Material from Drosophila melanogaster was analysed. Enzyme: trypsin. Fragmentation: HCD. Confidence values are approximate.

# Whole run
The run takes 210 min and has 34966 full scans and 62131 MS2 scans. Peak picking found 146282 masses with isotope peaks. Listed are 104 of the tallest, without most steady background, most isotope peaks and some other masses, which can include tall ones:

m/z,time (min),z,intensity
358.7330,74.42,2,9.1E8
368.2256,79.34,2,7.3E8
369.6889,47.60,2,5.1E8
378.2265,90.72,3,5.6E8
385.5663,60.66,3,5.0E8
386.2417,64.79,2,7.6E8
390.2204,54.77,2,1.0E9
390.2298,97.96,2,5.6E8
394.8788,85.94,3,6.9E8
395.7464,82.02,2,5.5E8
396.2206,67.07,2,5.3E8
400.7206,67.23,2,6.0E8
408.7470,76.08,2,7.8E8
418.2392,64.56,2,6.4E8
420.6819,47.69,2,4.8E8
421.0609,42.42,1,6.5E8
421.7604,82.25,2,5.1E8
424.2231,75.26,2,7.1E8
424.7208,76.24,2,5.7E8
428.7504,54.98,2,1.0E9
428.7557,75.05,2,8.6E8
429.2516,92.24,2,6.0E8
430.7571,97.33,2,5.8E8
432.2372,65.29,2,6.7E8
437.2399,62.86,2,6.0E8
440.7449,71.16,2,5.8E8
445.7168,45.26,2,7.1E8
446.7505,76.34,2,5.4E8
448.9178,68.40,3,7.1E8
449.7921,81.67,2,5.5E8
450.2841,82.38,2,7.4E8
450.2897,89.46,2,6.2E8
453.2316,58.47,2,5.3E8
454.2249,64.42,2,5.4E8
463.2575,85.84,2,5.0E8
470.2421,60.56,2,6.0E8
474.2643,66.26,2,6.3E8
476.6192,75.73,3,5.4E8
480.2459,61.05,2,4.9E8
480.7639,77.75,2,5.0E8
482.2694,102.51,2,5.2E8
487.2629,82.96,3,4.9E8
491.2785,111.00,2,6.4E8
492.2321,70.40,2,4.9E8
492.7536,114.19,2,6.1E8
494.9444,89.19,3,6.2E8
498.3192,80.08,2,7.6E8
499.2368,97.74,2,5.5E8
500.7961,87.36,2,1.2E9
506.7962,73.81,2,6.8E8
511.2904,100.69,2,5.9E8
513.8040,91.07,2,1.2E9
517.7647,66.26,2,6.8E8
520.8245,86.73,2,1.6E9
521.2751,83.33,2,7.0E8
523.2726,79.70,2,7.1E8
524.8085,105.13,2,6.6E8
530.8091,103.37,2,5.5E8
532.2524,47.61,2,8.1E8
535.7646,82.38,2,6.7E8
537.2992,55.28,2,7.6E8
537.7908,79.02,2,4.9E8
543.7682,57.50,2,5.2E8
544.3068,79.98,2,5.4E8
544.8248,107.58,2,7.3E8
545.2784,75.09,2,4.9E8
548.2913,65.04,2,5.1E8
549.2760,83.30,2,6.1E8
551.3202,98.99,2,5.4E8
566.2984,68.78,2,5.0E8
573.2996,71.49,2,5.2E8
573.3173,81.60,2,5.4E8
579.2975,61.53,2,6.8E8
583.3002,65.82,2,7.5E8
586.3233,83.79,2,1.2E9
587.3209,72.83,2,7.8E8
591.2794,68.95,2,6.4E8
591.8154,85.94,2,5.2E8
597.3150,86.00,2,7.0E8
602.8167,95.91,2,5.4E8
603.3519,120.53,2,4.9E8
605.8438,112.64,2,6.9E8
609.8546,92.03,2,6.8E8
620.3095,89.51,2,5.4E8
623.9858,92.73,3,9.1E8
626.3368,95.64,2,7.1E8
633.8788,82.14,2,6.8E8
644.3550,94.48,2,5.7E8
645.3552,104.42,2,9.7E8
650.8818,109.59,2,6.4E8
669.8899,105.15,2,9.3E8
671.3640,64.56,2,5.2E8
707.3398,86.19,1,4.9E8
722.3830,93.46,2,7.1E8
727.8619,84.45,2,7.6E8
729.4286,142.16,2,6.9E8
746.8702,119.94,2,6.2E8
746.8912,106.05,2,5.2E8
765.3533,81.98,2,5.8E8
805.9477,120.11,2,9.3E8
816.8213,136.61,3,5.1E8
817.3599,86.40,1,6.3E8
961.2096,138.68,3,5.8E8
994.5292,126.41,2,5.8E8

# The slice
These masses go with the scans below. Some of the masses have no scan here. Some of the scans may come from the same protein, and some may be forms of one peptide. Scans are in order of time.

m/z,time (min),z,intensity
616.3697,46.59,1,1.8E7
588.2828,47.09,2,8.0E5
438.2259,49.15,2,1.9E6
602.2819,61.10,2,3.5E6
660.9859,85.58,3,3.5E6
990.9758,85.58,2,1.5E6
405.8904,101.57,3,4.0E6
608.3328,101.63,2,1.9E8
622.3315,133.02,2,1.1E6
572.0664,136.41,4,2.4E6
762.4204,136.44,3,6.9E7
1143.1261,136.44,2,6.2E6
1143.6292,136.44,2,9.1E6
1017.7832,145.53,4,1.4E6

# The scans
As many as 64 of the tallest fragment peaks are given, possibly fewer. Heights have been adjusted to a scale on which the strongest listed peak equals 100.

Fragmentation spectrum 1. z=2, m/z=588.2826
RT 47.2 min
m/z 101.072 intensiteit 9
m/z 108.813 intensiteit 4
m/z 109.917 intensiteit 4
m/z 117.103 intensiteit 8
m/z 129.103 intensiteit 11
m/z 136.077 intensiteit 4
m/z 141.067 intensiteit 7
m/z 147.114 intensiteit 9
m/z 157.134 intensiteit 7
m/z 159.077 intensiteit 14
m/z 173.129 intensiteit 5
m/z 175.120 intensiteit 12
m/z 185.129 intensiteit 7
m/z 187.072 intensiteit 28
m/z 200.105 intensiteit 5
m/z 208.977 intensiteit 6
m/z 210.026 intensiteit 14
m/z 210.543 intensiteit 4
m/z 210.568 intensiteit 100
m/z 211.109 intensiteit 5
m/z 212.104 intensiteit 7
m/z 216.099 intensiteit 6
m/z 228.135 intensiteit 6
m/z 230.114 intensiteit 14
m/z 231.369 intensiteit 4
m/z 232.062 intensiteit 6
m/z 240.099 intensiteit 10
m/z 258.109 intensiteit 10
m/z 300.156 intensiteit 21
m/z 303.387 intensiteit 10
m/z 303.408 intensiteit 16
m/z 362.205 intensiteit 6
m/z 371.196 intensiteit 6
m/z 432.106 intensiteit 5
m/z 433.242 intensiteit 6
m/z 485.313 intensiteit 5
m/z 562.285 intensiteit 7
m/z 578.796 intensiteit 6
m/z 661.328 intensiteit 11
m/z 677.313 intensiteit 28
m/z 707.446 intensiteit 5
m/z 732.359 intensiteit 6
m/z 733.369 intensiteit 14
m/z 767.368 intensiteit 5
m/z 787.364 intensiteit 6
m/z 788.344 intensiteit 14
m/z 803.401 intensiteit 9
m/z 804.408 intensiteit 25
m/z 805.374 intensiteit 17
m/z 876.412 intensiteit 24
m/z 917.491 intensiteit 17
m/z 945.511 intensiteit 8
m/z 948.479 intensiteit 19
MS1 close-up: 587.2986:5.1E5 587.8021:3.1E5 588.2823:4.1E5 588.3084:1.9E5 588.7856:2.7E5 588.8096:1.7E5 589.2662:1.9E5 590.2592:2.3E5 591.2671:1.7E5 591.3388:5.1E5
Candidate peptides:
1. GELAQDEANTK, probability 0.99
From: ATP synthase subunit gamma, mitochondrial (ATPsyngamma, O01666)
Peaks accounted for: y1 at 147.114 | y3 at 362.205 | y4 at 433.242 | y5 at 562.285 | y6 at 677.313 | y7 at 805.374 | y8 at 876.412 | b2 at 187.072 | b3 at 300.156 | b4 at 371.196 | y1-H2O at 129.103 | y7-H2O at 787.364 | y7-NH3 at 788.344 | a2 at 159.077 | immonium Q at 101.072

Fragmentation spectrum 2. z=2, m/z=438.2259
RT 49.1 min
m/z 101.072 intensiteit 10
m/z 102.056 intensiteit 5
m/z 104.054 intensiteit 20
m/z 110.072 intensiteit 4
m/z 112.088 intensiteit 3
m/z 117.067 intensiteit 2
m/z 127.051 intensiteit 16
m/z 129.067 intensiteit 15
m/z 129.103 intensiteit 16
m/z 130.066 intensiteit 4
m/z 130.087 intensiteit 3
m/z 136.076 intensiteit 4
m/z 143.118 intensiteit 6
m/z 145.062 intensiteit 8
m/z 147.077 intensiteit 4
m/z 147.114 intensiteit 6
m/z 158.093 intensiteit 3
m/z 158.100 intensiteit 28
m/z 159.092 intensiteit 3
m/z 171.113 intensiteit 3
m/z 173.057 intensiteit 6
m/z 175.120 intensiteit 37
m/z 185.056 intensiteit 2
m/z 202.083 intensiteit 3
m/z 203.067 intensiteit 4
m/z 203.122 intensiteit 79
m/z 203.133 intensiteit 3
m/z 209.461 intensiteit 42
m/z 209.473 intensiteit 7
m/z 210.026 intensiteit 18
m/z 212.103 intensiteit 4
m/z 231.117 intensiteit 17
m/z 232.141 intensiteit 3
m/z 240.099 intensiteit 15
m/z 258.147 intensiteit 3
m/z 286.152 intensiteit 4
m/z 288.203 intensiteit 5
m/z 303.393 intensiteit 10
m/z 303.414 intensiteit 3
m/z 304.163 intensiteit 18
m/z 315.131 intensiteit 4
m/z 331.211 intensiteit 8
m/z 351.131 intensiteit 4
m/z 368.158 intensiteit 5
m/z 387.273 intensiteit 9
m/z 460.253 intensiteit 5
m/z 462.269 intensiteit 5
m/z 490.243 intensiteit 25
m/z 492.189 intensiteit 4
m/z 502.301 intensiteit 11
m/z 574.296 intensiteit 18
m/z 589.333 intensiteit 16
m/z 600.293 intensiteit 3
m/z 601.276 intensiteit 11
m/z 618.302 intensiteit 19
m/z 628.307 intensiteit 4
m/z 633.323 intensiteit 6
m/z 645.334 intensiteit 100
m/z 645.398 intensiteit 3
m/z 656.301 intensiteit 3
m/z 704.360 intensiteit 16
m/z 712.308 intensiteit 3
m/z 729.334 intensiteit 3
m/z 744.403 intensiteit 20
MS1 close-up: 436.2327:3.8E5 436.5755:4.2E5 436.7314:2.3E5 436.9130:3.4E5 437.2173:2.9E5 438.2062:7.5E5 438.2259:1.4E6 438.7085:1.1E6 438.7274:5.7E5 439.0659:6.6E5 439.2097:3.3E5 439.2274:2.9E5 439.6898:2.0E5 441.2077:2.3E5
Candidate peptides:
1. MVANEVGR, probability 0.99
From: ATP synthase subunit gamma, mitochondrial (ATPsyngamma, O01666)
Peaks accounted for: y1 at 175.120 | y2 at 232.141 | y3 at 331.211 | y4 at 460.253 | y5 at 574.296 | y6 at 645.334 | y7 at 744.403 | b2 at 231.117 | y1-NH3 at 158.093 | y6-NH3 at 628.307 | a2 at 203.122 | internal VA-CO at 143.118 | internal VA at 171.113 | internal ANE at 315.131 | immonium E at 102.056 | immonium M at 104.054 | immonium R-NH3 at 112.088

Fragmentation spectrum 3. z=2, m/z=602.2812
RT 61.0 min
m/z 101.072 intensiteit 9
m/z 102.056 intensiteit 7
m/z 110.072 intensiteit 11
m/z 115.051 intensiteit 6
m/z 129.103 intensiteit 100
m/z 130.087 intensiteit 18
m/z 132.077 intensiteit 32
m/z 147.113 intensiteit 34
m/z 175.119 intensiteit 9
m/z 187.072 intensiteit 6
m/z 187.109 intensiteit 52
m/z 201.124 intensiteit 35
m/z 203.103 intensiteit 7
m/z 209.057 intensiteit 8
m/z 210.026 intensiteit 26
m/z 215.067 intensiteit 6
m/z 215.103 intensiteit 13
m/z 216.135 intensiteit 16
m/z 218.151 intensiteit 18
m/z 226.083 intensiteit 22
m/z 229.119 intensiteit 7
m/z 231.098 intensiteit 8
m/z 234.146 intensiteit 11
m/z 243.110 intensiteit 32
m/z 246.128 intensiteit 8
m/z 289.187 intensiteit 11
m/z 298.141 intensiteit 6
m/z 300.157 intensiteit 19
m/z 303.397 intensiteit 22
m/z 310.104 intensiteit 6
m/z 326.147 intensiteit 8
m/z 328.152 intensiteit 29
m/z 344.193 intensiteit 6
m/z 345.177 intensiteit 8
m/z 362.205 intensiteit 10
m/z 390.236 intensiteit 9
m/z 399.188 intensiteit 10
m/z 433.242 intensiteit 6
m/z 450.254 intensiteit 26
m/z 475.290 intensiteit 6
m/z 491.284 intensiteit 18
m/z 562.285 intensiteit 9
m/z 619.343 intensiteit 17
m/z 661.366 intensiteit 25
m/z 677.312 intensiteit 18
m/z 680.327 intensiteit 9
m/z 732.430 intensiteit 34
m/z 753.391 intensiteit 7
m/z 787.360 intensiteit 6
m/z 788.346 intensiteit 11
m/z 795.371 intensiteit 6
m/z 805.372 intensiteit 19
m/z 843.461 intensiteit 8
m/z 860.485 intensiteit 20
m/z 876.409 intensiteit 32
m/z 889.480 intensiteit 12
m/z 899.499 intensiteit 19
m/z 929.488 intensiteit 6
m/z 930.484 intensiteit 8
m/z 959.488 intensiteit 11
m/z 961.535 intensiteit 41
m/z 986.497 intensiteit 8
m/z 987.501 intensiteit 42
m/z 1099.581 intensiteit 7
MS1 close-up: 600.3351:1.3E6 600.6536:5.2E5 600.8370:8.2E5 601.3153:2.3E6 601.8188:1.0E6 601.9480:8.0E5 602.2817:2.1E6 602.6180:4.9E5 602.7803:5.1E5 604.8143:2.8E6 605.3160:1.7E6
Compared with scan 1, this peptide measures about 28.00 Da heavier. Shared peaks include scan 1's y1, y3, y4, y5, y6, y7 and y8. Shifted by that mass: that scan's b2 to 215.067, b3 to 328.152, b4 to 399.188.
Candidate peptides:
1. (+27.99)-GELAQDEANTK, probability 0.85
From: ATP synthase subunit gamma, mitochondrial (ATPsyngamma, O01666)
Peaks accounted for: y1 at 147.113 | y3 at 362.205 | y4 at 433.242 | y5 at 562.285 | y6 at 677.312 | y7 at 805.372 | y8 at 876.409 | b2 at 215.067 | b3 at 328.152 | b4 at 399.188 | y1-H2O at 129.103 | y1-NH3 at 130.087 | y3-H2O at 344.193 | y3-NH3 at 345.177 | y7-H2O at 787.360 | y7-NH3 at 788.346 | a2 at 187.072 | a3 at 300.157 | immonium Q at 101.072 | immonium E at 102.056

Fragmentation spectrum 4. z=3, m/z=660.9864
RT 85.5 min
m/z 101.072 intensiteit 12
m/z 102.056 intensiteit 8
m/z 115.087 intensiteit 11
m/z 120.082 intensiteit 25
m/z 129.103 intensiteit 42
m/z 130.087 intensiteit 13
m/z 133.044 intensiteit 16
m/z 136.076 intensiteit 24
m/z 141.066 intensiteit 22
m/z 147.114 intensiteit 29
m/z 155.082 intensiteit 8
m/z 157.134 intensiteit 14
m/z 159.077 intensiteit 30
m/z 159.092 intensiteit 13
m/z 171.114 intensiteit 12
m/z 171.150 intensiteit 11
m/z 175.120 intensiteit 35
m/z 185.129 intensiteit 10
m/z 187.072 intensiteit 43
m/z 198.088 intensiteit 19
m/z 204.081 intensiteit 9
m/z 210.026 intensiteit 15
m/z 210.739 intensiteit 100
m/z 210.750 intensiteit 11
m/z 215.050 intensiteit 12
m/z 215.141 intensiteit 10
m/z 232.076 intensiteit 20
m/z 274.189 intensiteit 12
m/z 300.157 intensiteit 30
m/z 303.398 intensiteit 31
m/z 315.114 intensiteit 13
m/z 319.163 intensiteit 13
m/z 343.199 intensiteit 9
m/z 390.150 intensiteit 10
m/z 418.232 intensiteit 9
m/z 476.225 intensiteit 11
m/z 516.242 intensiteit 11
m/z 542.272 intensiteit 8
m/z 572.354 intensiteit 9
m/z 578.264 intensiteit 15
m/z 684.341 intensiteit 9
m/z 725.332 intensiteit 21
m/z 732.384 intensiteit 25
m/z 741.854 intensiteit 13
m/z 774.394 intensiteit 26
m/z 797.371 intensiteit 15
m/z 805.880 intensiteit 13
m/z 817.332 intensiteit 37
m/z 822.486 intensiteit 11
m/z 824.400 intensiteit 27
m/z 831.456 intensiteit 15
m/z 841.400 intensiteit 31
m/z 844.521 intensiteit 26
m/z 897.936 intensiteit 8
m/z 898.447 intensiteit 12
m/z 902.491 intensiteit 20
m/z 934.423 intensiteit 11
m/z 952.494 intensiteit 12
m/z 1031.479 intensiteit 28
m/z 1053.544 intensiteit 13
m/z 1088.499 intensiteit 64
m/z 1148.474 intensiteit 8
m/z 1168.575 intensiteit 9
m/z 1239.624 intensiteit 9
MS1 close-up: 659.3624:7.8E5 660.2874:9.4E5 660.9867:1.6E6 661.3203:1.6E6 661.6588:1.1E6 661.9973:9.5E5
Compared with scan 1, this peptide measures about 805.39 Da heavier. Recurring here: scan 1's b2, b3 and y1.
Candidate peptides:
1. GELAQDEANTKVFC(+57.02)VGDK, probability 0.99
From: ATP synthase subunit gamma, mitochondrial (ATPsyngamma, O01666)
Peaks accounted for: y1 at 147.114 | y3 at 319.163 | y4 at 418.232 | y5 at 578.264 | y6 at 725.332 | y7 at 824.400 | y8 at 952.494 | y9 at 1053.544 | y12++ at 684.341 | y13++ at 741.854 | y14++ at 805.880 | y15++ at 841.400 | y16++ at 897.936 | b2 at 187.072 | b3 at 300.157 | y1-H2O at 129.103 | y1-NH3 at 130.087 | y14-NH3++ at 797.371 | a2 at 159.077 | immonium Q at 101.072 | immonium E at 102.056 | immonium F at 120.082 | immonium C(cam) at 133.044

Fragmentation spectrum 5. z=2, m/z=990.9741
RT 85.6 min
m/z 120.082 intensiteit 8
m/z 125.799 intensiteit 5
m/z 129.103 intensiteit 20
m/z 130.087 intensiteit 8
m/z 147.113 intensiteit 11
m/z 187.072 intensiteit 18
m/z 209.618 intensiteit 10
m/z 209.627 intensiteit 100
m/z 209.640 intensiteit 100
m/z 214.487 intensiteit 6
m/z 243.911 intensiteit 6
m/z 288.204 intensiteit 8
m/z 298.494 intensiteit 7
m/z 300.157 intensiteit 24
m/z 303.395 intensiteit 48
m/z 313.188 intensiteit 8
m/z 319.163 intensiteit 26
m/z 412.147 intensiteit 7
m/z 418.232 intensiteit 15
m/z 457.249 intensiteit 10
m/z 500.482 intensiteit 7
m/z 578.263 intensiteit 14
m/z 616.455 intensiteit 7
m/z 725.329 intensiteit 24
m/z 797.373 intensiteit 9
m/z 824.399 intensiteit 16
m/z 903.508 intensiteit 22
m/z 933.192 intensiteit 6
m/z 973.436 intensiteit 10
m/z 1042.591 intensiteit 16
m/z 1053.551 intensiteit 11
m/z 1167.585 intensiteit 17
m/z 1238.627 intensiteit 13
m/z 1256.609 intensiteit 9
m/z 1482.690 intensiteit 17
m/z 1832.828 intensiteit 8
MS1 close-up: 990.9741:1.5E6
Same neutral mass as scan 4, at another charge and at about the same time. Shared peaks include that scan's b3, y1, y3, y4, y5, y6, y7 and y9.
Candidate peptides:
1. GELAQDEANTKVFC(+57.02)VGDK, probability 0.99
From: ATP synthase subunit gamma, mitochondrial (ATPsyngamma, O01666)
Peaks accounted for: y1 at 147.113 | y3 at 319.163 | y4 at 418.232 | y5 at 578.263 | y6 at 725.329 | y7 at 824.399 | y9 at 1053.551 | y10 at 1167.585 | y11 at 1238.627 | y13 at 1482.690 | b2 at 187.072 | b3 at 300.157 | b12 at 1256.609 | y1-H2O at 129.103 | y1-NH3 at 130.087 | y14-NH3++ at 797.373 | internal LAQ at 313.188 | immonium F at 120.082

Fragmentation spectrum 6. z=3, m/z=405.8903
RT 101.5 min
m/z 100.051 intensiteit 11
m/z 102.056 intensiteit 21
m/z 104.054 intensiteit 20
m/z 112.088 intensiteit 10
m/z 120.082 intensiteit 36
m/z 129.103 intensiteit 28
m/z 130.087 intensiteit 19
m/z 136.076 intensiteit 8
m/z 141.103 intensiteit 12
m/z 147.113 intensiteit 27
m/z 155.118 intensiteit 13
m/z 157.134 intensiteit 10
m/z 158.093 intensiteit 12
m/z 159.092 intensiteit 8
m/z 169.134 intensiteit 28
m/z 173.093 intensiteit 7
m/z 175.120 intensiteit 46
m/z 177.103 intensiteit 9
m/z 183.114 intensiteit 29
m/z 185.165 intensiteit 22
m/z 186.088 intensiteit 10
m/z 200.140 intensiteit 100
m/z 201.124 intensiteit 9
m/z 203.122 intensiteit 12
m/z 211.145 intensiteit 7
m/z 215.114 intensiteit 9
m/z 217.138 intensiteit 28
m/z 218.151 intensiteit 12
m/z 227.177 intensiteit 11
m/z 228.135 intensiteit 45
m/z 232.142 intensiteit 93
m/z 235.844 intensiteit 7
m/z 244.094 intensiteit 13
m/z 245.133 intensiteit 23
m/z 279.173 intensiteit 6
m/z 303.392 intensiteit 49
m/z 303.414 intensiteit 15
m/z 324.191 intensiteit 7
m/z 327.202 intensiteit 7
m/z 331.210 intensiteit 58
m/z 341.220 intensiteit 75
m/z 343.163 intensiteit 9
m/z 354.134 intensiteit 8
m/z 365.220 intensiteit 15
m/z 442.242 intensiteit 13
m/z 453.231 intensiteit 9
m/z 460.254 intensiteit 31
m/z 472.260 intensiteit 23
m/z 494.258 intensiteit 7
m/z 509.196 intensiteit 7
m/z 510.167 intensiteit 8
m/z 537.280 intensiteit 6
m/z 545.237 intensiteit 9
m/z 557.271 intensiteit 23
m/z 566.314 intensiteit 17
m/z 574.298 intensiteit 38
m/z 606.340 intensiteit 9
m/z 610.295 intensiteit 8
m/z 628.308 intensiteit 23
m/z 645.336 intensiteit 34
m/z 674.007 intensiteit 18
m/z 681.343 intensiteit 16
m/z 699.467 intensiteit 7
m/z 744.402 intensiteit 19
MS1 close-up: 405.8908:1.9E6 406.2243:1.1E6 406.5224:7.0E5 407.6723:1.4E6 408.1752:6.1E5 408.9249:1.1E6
Compared with scan 2, the neutral mass is about 340.21 Da heavier. Shared peaks include scan 2's y1, y2, y3, y4, y5, y6 and y7.
Candidate peptides:
1. NILMVANEVGR, probability 0.99
From: ATP synthase subunit gamma, mitochondrial (ATPsyngamma, O01666)
Peaks accounted for: y1 at 175.120 | y2 at 232.142 | y3 at 331.210 | y4 at 460.254 | y5 at 574.298 | y6 at 645.336 | y7 at 744.402 | b2 at 228.135 | b3 at 341.220 | b4 at 472.260 | y1-NH3 at 158.093 | y2-NH3 at 215.114 | y4-H2O at 442.242 | y5-NH3 at 557.271 | y6-NH3 at 628.308 | b3-NH3 at 324.191 | a2 at 200.140 | internal AN at 186.088 | internal LM-CO at 217.138 | internal IL at 227.177 | internal NE at 244.094 | internal LM at 245.133 | internal NEV at 343.163 | immonium E at 102.056 | immonium M at 104.054 | immonium R-NH3 at 112.088

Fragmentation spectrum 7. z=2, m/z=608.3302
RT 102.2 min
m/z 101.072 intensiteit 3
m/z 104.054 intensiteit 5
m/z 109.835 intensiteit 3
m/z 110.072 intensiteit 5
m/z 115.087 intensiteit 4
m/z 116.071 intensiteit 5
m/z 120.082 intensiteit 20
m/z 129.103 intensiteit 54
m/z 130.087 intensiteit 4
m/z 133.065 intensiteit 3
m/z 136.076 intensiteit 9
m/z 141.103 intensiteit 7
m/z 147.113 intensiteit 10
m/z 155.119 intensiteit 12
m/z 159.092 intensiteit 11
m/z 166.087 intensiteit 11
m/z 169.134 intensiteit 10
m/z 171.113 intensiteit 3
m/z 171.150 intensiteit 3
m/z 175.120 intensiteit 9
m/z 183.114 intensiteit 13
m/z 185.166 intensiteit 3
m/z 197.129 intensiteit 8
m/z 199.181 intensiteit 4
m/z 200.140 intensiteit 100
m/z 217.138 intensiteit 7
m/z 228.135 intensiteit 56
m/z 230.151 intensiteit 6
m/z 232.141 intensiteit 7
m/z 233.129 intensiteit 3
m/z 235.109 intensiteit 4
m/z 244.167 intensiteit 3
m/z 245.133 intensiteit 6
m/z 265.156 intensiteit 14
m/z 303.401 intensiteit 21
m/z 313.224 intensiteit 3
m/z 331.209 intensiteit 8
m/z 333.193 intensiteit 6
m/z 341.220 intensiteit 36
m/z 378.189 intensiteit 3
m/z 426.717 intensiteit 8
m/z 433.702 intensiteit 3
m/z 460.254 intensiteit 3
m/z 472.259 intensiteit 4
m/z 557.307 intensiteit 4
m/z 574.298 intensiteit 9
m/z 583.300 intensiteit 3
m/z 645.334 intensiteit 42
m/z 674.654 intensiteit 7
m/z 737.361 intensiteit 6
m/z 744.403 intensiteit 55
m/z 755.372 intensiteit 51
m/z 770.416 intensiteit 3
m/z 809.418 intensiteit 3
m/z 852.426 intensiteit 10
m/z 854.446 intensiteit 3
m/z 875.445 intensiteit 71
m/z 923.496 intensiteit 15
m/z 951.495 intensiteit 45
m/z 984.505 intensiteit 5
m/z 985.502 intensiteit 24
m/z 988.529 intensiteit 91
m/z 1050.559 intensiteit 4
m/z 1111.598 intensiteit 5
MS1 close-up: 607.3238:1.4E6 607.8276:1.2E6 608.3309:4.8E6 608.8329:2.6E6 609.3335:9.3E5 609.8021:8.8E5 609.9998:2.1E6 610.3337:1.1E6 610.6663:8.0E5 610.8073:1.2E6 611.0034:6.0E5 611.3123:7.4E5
Same neutral mass as scan 6, at another charge. Shared peaks include scan 6's b4, y1, y2, y3, y4, y5, y6 and y7.
Candidate peptides:
1. NILMVANEVGR, probability 0.99
From: ATP synthase subunit gamma, mitochondrial (ATPsyngamma, O01666)
Peaks accounted for: y1 at 175.120 | y2 at 232.141 | y3 at 331.209 | y4 at 460.254 | y5 at 574.298 | y6 at 645.334 | y7 at 744.403 | y8 at 875.445 | y9 at 988.529 | b2 at 228.135 | b3 at 341.220 | b4 at 472.259 | a2 at 200.140 | a3 at 313.224 | internal VA at 171.113 | internal LM-CO at 217.138 | internal LM at 245.133 | immonium M at 104.054

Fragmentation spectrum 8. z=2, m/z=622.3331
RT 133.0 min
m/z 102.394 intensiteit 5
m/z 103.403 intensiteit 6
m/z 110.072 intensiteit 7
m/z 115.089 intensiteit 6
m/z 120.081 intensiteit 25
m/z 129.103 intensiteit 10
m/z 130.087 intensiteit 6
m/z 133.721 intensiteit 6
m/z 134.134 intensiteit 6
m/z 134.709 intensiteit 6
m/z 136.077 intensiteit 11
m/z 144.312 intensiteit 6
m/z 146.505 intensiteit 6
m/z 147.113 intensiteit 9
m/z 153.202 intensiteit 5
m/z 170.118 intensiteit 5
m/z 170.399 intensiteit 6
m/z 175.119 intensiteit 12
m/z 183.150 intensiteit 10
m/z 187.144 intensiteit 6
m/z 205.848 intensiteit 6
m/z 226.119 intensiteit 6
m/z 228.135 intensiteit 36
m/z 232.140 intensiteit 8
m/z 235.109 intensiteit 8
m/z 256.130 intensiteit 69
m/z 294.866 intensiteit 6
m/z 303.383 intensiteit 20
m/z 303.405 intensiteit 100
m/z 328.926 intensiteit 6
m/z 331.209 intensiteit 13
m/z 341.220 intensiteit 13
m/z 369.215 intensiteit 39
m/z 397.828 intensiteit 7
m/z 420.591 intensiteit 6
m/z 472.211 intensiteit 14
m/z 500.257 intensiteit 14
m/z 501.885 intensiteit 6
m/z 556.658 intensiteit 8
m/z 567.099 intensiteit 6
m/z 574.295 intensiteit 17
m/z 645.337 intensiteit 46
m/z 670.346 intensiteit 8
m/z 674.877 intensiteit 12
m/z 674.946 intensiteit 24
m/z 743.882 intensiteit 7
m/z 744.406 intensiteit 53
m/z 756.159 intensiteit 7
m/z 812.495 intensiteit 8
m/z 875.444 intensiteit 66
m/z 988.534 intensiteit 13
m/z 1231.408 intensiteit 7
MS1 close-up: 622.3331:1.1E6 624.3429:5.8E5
Against scan 6, the neutral mass is about 28.00 Da heavier. The peaks in common include that scan's y1, y2, y3, y5, y6 and y7. Moved by the same mass: scan 6's b2 to 256.130, b3 to 369.215, b4 to 500.257.
Candidate peptides:
1. (+27.99)-NILMVANEVGR, probability 0.90
From: ATP synthase subunit gamma, mitochondrial (ATPsyngamma, O01666)
Peaks accounted for: y1 at 175.119 | y2 at 232.140 | y3 at 331.209 | y5 at 574.295 | y6 at 645.337 | y7 at 744.406 | y8 at 875.444 | y9 at 988.534 | b2 at 256.130 | b3 at 369.215 | b4 at 500.257 | a2 at 228.135 | a3 at 341.220

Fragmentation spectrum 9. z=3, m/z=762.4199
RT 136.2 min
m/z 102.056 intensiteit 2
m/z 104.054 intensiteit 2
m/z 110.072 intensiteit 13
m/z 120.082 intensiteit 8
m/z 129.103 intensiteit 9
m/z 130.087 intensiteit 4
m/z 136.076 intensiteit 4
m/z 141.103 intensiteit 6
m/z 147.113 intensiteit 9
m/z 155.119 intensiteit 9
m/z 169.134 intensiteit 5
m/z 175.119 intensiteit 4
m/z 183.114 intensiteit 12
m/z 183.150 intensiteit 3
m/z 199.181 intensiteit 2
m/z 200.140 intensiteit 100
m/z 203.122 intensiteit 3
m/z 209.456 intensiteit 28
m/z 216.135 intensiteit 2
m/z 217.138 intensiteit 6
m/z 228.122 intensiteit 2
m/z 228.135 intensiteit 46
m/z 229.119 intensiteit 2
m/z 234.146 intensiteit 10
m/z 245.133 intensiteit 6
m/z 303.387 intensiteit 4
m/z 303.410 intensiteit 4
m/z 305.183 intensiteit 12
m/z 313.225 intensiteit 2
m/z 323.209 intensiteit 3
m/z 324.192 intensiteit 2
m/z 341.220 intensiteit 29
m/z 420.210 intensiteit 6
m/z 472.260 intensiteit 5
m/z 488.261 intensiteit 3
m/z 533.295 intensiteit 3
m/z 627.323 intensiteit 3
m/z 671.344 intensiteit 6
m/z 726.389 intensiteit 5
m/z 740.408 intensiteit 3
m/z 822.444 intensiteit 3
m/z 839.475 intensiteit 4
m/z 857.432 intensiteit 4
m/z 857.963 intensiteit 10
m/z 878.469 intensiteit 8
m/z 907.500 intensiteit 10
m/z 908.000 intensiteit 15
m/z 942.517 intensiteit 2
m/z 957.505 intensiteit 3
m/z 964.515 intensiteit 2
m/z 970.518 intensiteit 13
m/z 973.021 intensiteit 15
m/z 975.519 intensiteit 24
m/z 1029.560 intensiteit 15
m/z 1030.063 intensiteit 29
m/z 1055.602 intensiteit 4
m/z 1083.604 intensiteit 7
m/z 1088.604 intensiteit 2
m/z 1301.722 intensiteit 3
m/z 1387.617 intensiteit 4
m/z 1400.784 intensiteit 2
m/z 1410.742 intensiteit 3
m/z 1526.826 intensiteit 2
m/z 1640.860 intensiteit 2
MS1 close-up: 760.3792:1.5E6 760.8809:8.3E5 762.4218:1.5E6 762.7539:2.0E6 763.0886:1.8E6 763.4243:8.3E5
Relative to scan 6, this peptide measures about 1069.59 Da heavier. Shared peaks include that scan's b2, b3 and b4. Shifted by that mass: scan 6's y2 to 1301.722 (y12 here), y3 to 1400.784 (y13 here).
Candidate peptides:
1. NILMVANEVGRLPPTFLDASK, probability 0.99
From: ATP synthase subunit gamma, mitochondrial (ATPsyngamma, O01666)
Peaks accounted for: y1 at 147.113 | y2 at 234.146 | y3 at 305.183 | y4 at 420.210 | y5 at 533.295 | y8 at 878.469 | y9 at 975.519 | y9++ at 488.261 | y10 at 1088.604 | y12 at 1301.722 | y13 at 1400.784 | y15++ at 822.444 | y16++ at 857.963 | y17++ at 907.500 | y18++ at 973.021 | y19++ at 1029.560 | b2 at 228.135 | b3 at 341.220 | b4 at 472.260 | y1-H2O at 129.103 | y1-NH3 at 130.087 | y2-H2O at 216.135 | y9-H2O at 957.505 | b3-H2O at 323.209 | b3-NH3 at 324.192 | a2 at 200.140 | a3 at 313.225 | internal LM-CO at 217.138 | internal EV at 229.119 | internal LM at 245.133 | internal PPTFLD at 671.344 | immonium E at 102.056 | immonium M at 104.054 | immonium F at 120.082 | y17++ M+1 at 908.000 | y19++ M+1 at 1030.063

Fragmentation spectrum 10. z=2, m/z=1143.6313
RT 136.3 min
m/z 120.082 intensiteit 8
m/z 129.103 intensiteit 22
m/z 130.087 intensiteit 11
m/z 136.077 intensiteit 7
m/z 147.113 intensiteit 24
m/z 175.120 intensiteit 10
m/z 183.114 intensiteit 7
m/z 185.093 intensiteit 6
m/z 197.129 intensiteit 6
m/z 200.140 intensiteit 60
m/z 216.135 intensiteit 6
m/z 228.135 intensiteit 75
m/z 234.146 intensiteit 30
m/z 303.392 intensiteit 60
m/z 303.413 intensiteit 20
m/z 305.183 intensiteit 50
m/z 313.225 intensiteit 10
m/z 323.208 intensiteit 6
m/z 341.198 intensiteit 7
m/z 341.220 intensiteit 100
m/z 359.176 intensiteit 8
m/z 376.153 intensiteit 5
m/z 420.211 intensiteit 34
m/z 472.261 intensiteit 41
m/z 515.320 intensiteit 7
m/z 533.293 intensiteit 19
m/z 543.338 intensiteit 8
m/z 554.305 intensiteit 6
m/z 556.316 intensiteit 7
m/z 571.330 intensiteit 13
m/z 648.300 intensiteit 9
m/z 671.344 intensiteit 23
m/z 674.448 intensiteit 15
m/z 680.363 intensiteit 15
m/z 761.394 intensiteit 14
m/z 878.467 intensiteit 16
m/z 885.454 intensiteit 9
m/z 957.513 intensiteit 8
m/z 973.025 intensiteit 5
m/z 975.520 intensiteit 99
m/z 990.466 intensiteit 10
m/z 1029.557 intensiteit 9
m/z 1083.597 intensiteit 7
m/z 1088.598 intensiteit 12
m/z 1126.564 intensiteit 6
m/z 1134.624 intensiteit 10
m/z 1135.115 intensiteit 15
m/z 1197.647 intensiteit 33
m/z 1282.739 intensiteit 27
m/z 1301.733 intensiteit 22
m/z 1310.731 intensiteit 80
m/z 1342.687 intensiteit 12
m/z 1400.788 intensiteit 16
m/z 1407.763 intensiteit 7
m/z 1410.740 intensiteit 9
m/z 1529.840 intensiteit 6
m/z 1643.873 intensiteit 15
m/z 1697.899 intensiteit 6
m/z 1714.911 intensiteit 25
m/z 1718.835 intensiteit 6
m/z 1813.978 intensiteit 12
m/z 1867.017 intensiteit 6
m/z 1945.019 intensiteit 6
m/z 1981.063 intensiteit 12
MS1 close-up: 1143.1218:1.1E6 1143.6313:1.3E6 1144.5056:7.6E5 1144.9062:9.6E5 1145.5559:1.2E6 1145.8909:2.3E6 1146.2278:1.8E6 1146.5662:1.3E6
Candidate peptides:
1. NILMVANEVGRLPPTFLDASK at M+1, probability 0.99
From: ATP synthase subunit gamma, mitochondrial (ATPsyngamma, O01666)
Peaks accounted for: y1 at 147.113 | y2 at 234.146 | y3 at 305.183 | y4 at 420.211 | y5 at 533.293 | y6 at 680.363 | y8 at 878.467 | y9 at 975.520 | y10 at 1088.598 | y12 at 1301.733 | y13 at 1400.788 | y14 at 1529.840 | y15 at 1643.873 | y16 at 1714.911 | y17 at 1813.978 | y18 at 1945.019 | y18++ at 973.025 | y19++ at 1029.557 | b2 at 228.135 | b3 at 341.220 | b4 at 472.261 | b5 at 571.330 | b8 at 885.454 | b11 at 1197.647 | b12 at 1310.731 | b18 at 1981.063 | y1-H2O at 129.103 | y1-NH3 at 130.087 | y2-H2O at 216.135 | y9-H2O at 957.513 | y16-NH3 at 1697.899 | b3-H2O at 323.208 | b5-NH3 at 554.305 | a2 at 200.140 | a3 at 313.225 | a5 at 543.338 | a12 at 1282.739 | internal PPTFL at 556.316 | internal PPTFLD at 671.344 | immonium F at 120.082

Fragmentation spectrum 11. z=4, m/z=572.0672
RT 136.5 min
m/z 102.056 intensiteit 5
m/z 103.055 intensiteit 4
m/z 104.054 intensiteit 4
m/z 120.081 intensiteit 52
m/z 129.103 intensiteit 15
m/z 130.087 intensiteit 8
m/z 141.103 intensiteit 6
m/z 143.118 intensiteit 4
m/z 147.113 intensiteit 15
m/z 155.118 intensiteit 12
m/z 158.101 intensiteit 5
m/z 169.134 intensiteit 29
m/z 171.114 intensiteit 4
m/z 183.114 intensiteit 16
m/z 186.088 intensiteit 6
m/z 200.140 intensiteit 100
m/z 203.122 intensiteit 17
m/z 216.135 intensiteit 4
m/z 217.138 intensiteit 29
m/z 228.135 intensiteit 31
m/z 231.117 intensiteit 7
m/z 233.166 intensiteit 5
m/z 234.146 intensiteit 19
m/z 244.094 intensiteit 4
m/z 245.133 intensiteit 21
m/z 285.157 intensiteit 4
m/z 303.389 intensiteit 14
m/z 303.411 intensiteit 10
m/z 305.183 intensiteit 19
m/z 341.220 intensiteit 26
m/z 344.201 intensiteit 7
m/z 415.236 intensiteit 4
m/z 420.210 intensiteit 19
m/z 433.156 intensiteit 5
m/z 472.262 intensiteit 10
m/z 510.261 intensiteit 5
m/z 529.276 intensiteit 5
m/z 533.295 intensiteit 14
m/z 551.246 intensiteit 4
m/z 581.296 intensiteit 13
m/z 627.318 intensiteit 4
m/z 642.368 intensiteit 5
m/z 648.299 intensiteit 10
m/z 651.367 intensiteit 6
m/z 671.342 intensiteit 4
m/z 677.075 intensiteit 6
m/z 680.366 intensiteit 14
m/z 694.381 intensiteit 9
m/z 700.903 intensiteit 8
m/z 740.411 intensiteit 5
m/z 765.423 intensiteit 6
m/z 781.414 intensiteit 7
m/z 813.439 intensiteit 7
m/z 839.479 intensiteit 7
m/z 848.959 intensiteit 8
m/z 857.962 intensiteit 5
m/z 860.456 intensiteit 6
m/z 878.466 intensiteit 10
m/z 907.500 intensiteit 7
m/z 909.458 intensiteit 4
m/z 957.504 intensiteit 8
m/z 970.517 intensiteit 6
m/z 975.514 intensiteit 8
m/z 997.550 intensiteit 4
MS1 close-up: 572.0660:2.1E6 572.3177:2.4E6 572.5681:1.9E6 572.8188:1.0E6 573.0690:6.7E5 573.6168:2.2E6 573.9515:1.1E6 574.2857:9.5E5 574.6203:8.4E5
The same neutral mass as scan 9, at another charge and at about the same time. Recurring here: that scan's y2, y3, y4, y5, y8, y9, y16++ and y17++.
Candidate peptides:
1. NILMVANEVGRLPPTFLDASK, probability 0.99
From: ATP synthase subunit gamma, mitochondrial (ATPsyngamma, O01666)
Peaks accounted for: y1 at 147.113 | y2 at 234.146 | y3 at 305.183 | y4 at 420.210 | y5 at 533.295 | y6 at 680.366 | y7 at 781.414 | y8 at 878.466 | y9 at 975.514 | y12++ at 651.367 | y13++ at 700.903 | y14++ at 765.423 | y16++ at 857.962 | y17++ at 907.500 | b2 at 228.135 | b3 at 341.220 | b4 at 472.262 | b6 at 642.368 | y1-H2O at 129.103 | y1-NH3 at 130.087 | y2-H2O at 216.135 | y8-H2O at 860.456 | y9-H2O at 957.504 | y15-H2O++ at 813.439 | y16-H2O++ at 848.959 | a2 at 200.140 | internal VA-CO at 143.118 | internal VA at 171.114 | internal AN at 186.088 | internal MV-CO at 203.122 | internal LM-CO at 217.138 | internal MV at 231.117 | internal NE at 244.094 | internal LM at 245.133 | internal VAN at 285.157 | internal LMV at 344.201 | internal PPTFLD at 671.342 | immonium E at 102.056 | immonium M at 104.054 | immonium F at 120.081

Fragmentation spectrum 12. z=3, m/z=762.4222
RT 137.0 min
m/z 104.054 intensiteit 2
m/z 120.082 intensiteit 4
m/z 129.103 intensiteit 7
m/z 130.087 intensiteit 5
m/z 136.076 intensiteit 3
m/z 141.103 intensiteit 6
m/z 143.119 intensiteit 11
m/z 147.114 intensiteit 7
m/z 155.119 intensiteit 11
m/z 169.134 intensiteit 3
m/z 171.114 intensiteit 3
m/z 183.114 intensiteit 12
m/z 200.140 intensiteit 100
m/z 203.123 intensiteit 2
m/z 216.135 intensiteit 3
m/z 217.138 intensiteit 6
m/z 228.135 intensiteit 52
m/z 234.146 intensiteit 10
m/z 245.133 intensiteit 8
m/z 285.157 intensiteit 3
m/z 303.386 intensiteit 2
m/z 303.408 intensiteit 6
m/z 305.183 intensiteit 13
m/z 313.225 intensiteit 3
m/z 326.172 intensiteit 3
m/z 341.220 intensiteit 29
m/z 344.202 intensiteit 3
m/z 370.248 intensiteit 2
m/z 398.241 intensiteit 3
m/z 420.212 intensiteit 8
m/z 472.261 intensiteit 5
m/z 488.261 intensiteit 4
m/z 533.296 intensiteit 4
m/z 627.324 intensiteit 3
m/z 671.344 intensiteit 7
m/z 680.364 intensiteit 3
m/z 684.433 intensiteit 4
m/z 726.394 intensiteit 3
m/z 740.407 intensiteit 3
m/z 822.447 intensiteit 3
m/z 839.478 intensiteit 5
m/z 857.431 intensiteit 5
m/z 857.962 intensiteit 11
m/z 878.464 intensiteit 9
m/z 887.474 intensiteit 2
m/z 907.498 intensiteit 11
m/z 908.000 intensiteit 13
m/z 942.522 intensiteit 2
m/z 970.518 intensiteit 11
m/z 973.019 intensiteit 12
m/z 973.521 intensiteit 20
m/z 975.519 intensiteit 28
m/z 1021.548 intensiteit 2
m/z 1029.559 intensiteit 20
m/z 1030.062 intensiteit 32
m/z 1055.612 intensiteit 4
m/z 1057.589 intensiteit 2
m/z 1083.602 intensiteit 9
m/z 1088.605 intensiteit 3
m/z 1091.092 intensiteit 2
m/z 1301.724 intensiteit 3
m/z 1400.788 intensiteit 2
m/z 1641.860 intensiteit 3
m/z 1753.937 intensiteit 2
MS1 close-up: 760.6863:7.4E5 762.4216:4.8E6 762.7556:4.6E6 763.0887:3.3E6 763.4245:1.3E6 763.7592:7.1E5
The same neutral mass as scan 11, in a different charge state. Recurring here: scan 11's y3, y4, y5, y6, y8, y9, y16++ and y17++.
Candidate peptides:
1. NILMVANEVGRLPPTFLDASK, probability 0.99
From: ATP synthase subunit gamma, mitochondrial (ATPsyngamma, O01666)
Peaks accounted for: y1 at 147.114 | y2 at 234.146 | y3 at 305.183 | y4 at 420.212 | y5 at 533.296 | y6 at 680.364 | y8 at 878.464 | y9 at 975.519 | y9++ at 488.261 | y10 at 1088.605 | y12 at 1301.724 | y13 at 1400.788 | y15++ at 822.447 | y16++ at 857.962 | y17++ at 907.498 | y18++ at 973.019 | y19++ at 1029.559 | b2 at 228.135 | b3 at 341.220 | b4 at 472.261 | y1-H2O at 129.103 | y1-NH3 at 130.087 | y2-H2O at 216.135 | a2 at 200.140 | a3 at 313.225 | internal VA-CO at 143.119 | internal VA at 171.114 | internal LM-CO at 217.138 | internal LM at 245.133 | internal VAN at 285.157 | internal LMV at 344.202 | internal PPTFLD at 671.344 | immonium M at 104.054 | immonium F at 120.082 | y17++ M+1 at 908.000 | y18++ M+1 at 973.521 | y19++ M+1 at 1030.062

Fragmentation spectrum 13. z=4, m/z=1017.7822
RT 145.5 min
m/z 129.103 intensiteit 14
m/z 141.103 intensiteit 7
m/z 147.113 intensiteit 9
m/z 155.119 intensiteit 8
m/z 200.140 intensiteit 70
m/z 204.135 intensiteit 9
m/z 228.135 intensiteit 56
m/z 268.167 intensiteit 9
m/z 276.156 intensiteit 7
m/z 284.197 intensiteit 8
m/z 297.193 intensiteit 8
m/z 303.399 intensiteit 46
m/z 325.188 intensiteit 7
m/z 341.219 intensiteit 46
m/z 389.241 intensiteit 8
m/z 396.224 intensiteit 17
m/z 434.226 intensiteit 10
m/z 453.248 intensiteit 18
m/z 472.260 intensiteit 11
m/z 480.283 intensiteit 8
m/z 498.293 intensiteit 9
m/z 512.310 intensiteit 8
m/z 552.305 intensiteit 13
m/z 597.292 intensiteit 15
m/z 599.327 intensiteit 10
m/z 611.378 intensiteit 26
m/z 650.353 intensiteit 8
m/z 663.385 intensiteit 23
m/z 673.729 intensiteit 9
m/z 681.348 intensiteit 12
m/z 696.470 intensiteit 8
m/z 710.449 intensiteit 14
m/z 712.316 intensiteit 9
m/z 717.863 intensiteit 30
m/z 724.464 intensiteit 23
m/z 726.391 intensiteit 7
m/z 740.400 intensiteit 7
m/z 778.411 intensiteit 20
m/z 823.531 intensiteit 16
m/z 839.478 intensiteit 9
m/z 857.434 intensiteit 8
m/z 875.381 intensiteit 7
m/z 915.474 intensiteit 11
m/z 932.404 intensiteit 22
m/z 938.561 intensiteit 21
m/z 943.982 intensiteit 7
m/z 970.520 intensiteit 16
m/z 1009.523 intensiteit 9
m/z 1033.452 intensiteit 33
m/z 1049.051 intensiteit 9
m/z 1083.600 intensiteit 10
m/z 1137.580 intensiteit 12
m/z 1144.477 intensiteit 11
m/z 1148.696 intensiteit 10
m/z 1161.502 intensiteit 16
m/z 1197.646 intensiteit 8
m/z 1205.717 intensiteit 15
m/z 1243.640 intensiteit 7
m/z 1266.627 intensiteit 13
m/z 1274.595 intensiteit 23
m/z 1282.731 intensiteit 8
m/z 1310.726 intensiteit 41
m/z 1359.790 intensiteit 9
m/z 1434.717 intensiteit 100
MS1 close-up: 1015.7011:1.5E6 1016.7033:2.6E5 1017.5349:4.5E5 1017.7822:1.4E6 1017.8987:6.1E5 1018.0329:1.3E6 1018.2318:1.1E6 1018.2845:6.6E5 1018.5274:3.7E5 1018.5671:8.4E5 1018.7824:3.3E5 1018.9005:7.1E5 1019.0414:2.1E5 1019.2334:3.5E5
Candidate peptides:
1. NILMVANEVGRLPPTFLDASKIANEVLQTGYDYTEGK at M+1, probability 0.85
From: ATP synthase subunit gamma, mitochondrial (ATPsyngamma, O01666)
Peaks accounted for: y1 at 147.113 | y2 at 204.135 | y4 at 434.226 | y5 at 597.292 | y6 at 712.316 | y7 at 875.381 | y8 at 932.404 | y9 at 1033.452 | y10 at 1161.502 | y11 at 1274.595 | y27+++ at 1009.523 | b2 at 228.135 | b3 at 341.219 | b4 at 472.260 | b11 at 1197.646 | b11++ at 599.327 | b12 at 1310.726 | y1-H2O at 129.103 | y10-NH3 at 1144.477 | a2 at 200.140 | a12 at 1282.731

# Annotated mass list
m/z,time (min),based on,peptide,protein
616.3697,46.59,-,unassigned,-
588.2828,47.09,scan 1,GELAQDEANTK,ATPsyngamma
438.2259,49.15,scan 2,MVANEVGR,ATPsyngamma
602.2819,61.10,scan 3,(+27.99)-GELAQDEANTK,ATPsyngamma
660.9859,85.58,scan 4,GELAQDEANTKVFC(+57.02)VGDK,ATPsyngamma
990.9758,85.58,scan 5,GELAQDEANTKVFC(+57.02)VGDK,ATPsyngamma
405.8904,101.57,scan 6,NILMVANEVGR,ATPsyngamma
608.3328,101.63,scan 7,NILMVANEVGR,ATPsyngamma
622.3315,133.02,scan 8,(+27.99)-NILMVANEVGR,ATPsyngamma
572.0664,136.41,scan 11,NILMVANEVGRLPPTFLDASK,ATPsyngamma
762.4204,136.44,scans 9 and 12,NILMVANEVGRLPPTFLDASK,ATPsyngamma
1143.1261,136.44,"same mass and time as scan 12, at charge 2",NILMVANEVGRLPPTFLDASK,ATPsyngamma
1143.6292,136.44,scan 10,NILMVANEVGRLPPTFLDASK at M+1,ATPsyngamma
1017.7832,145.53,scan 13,NILMVANEVGRLPPTFLDASKIANEVLQTGYDYTEGK at M+1,ATPsyngamma

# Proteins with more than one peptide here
- Scans 1, 2, 3, 4, 5, 6, 7, 8, 9, 10, 11, 12 and 13: 6 peptides of ATP synthase subunit gamma, mitochondrial (ATPsyngamma, O01666). These scans cover residues 118-135 and 147-183 of its 297 residues.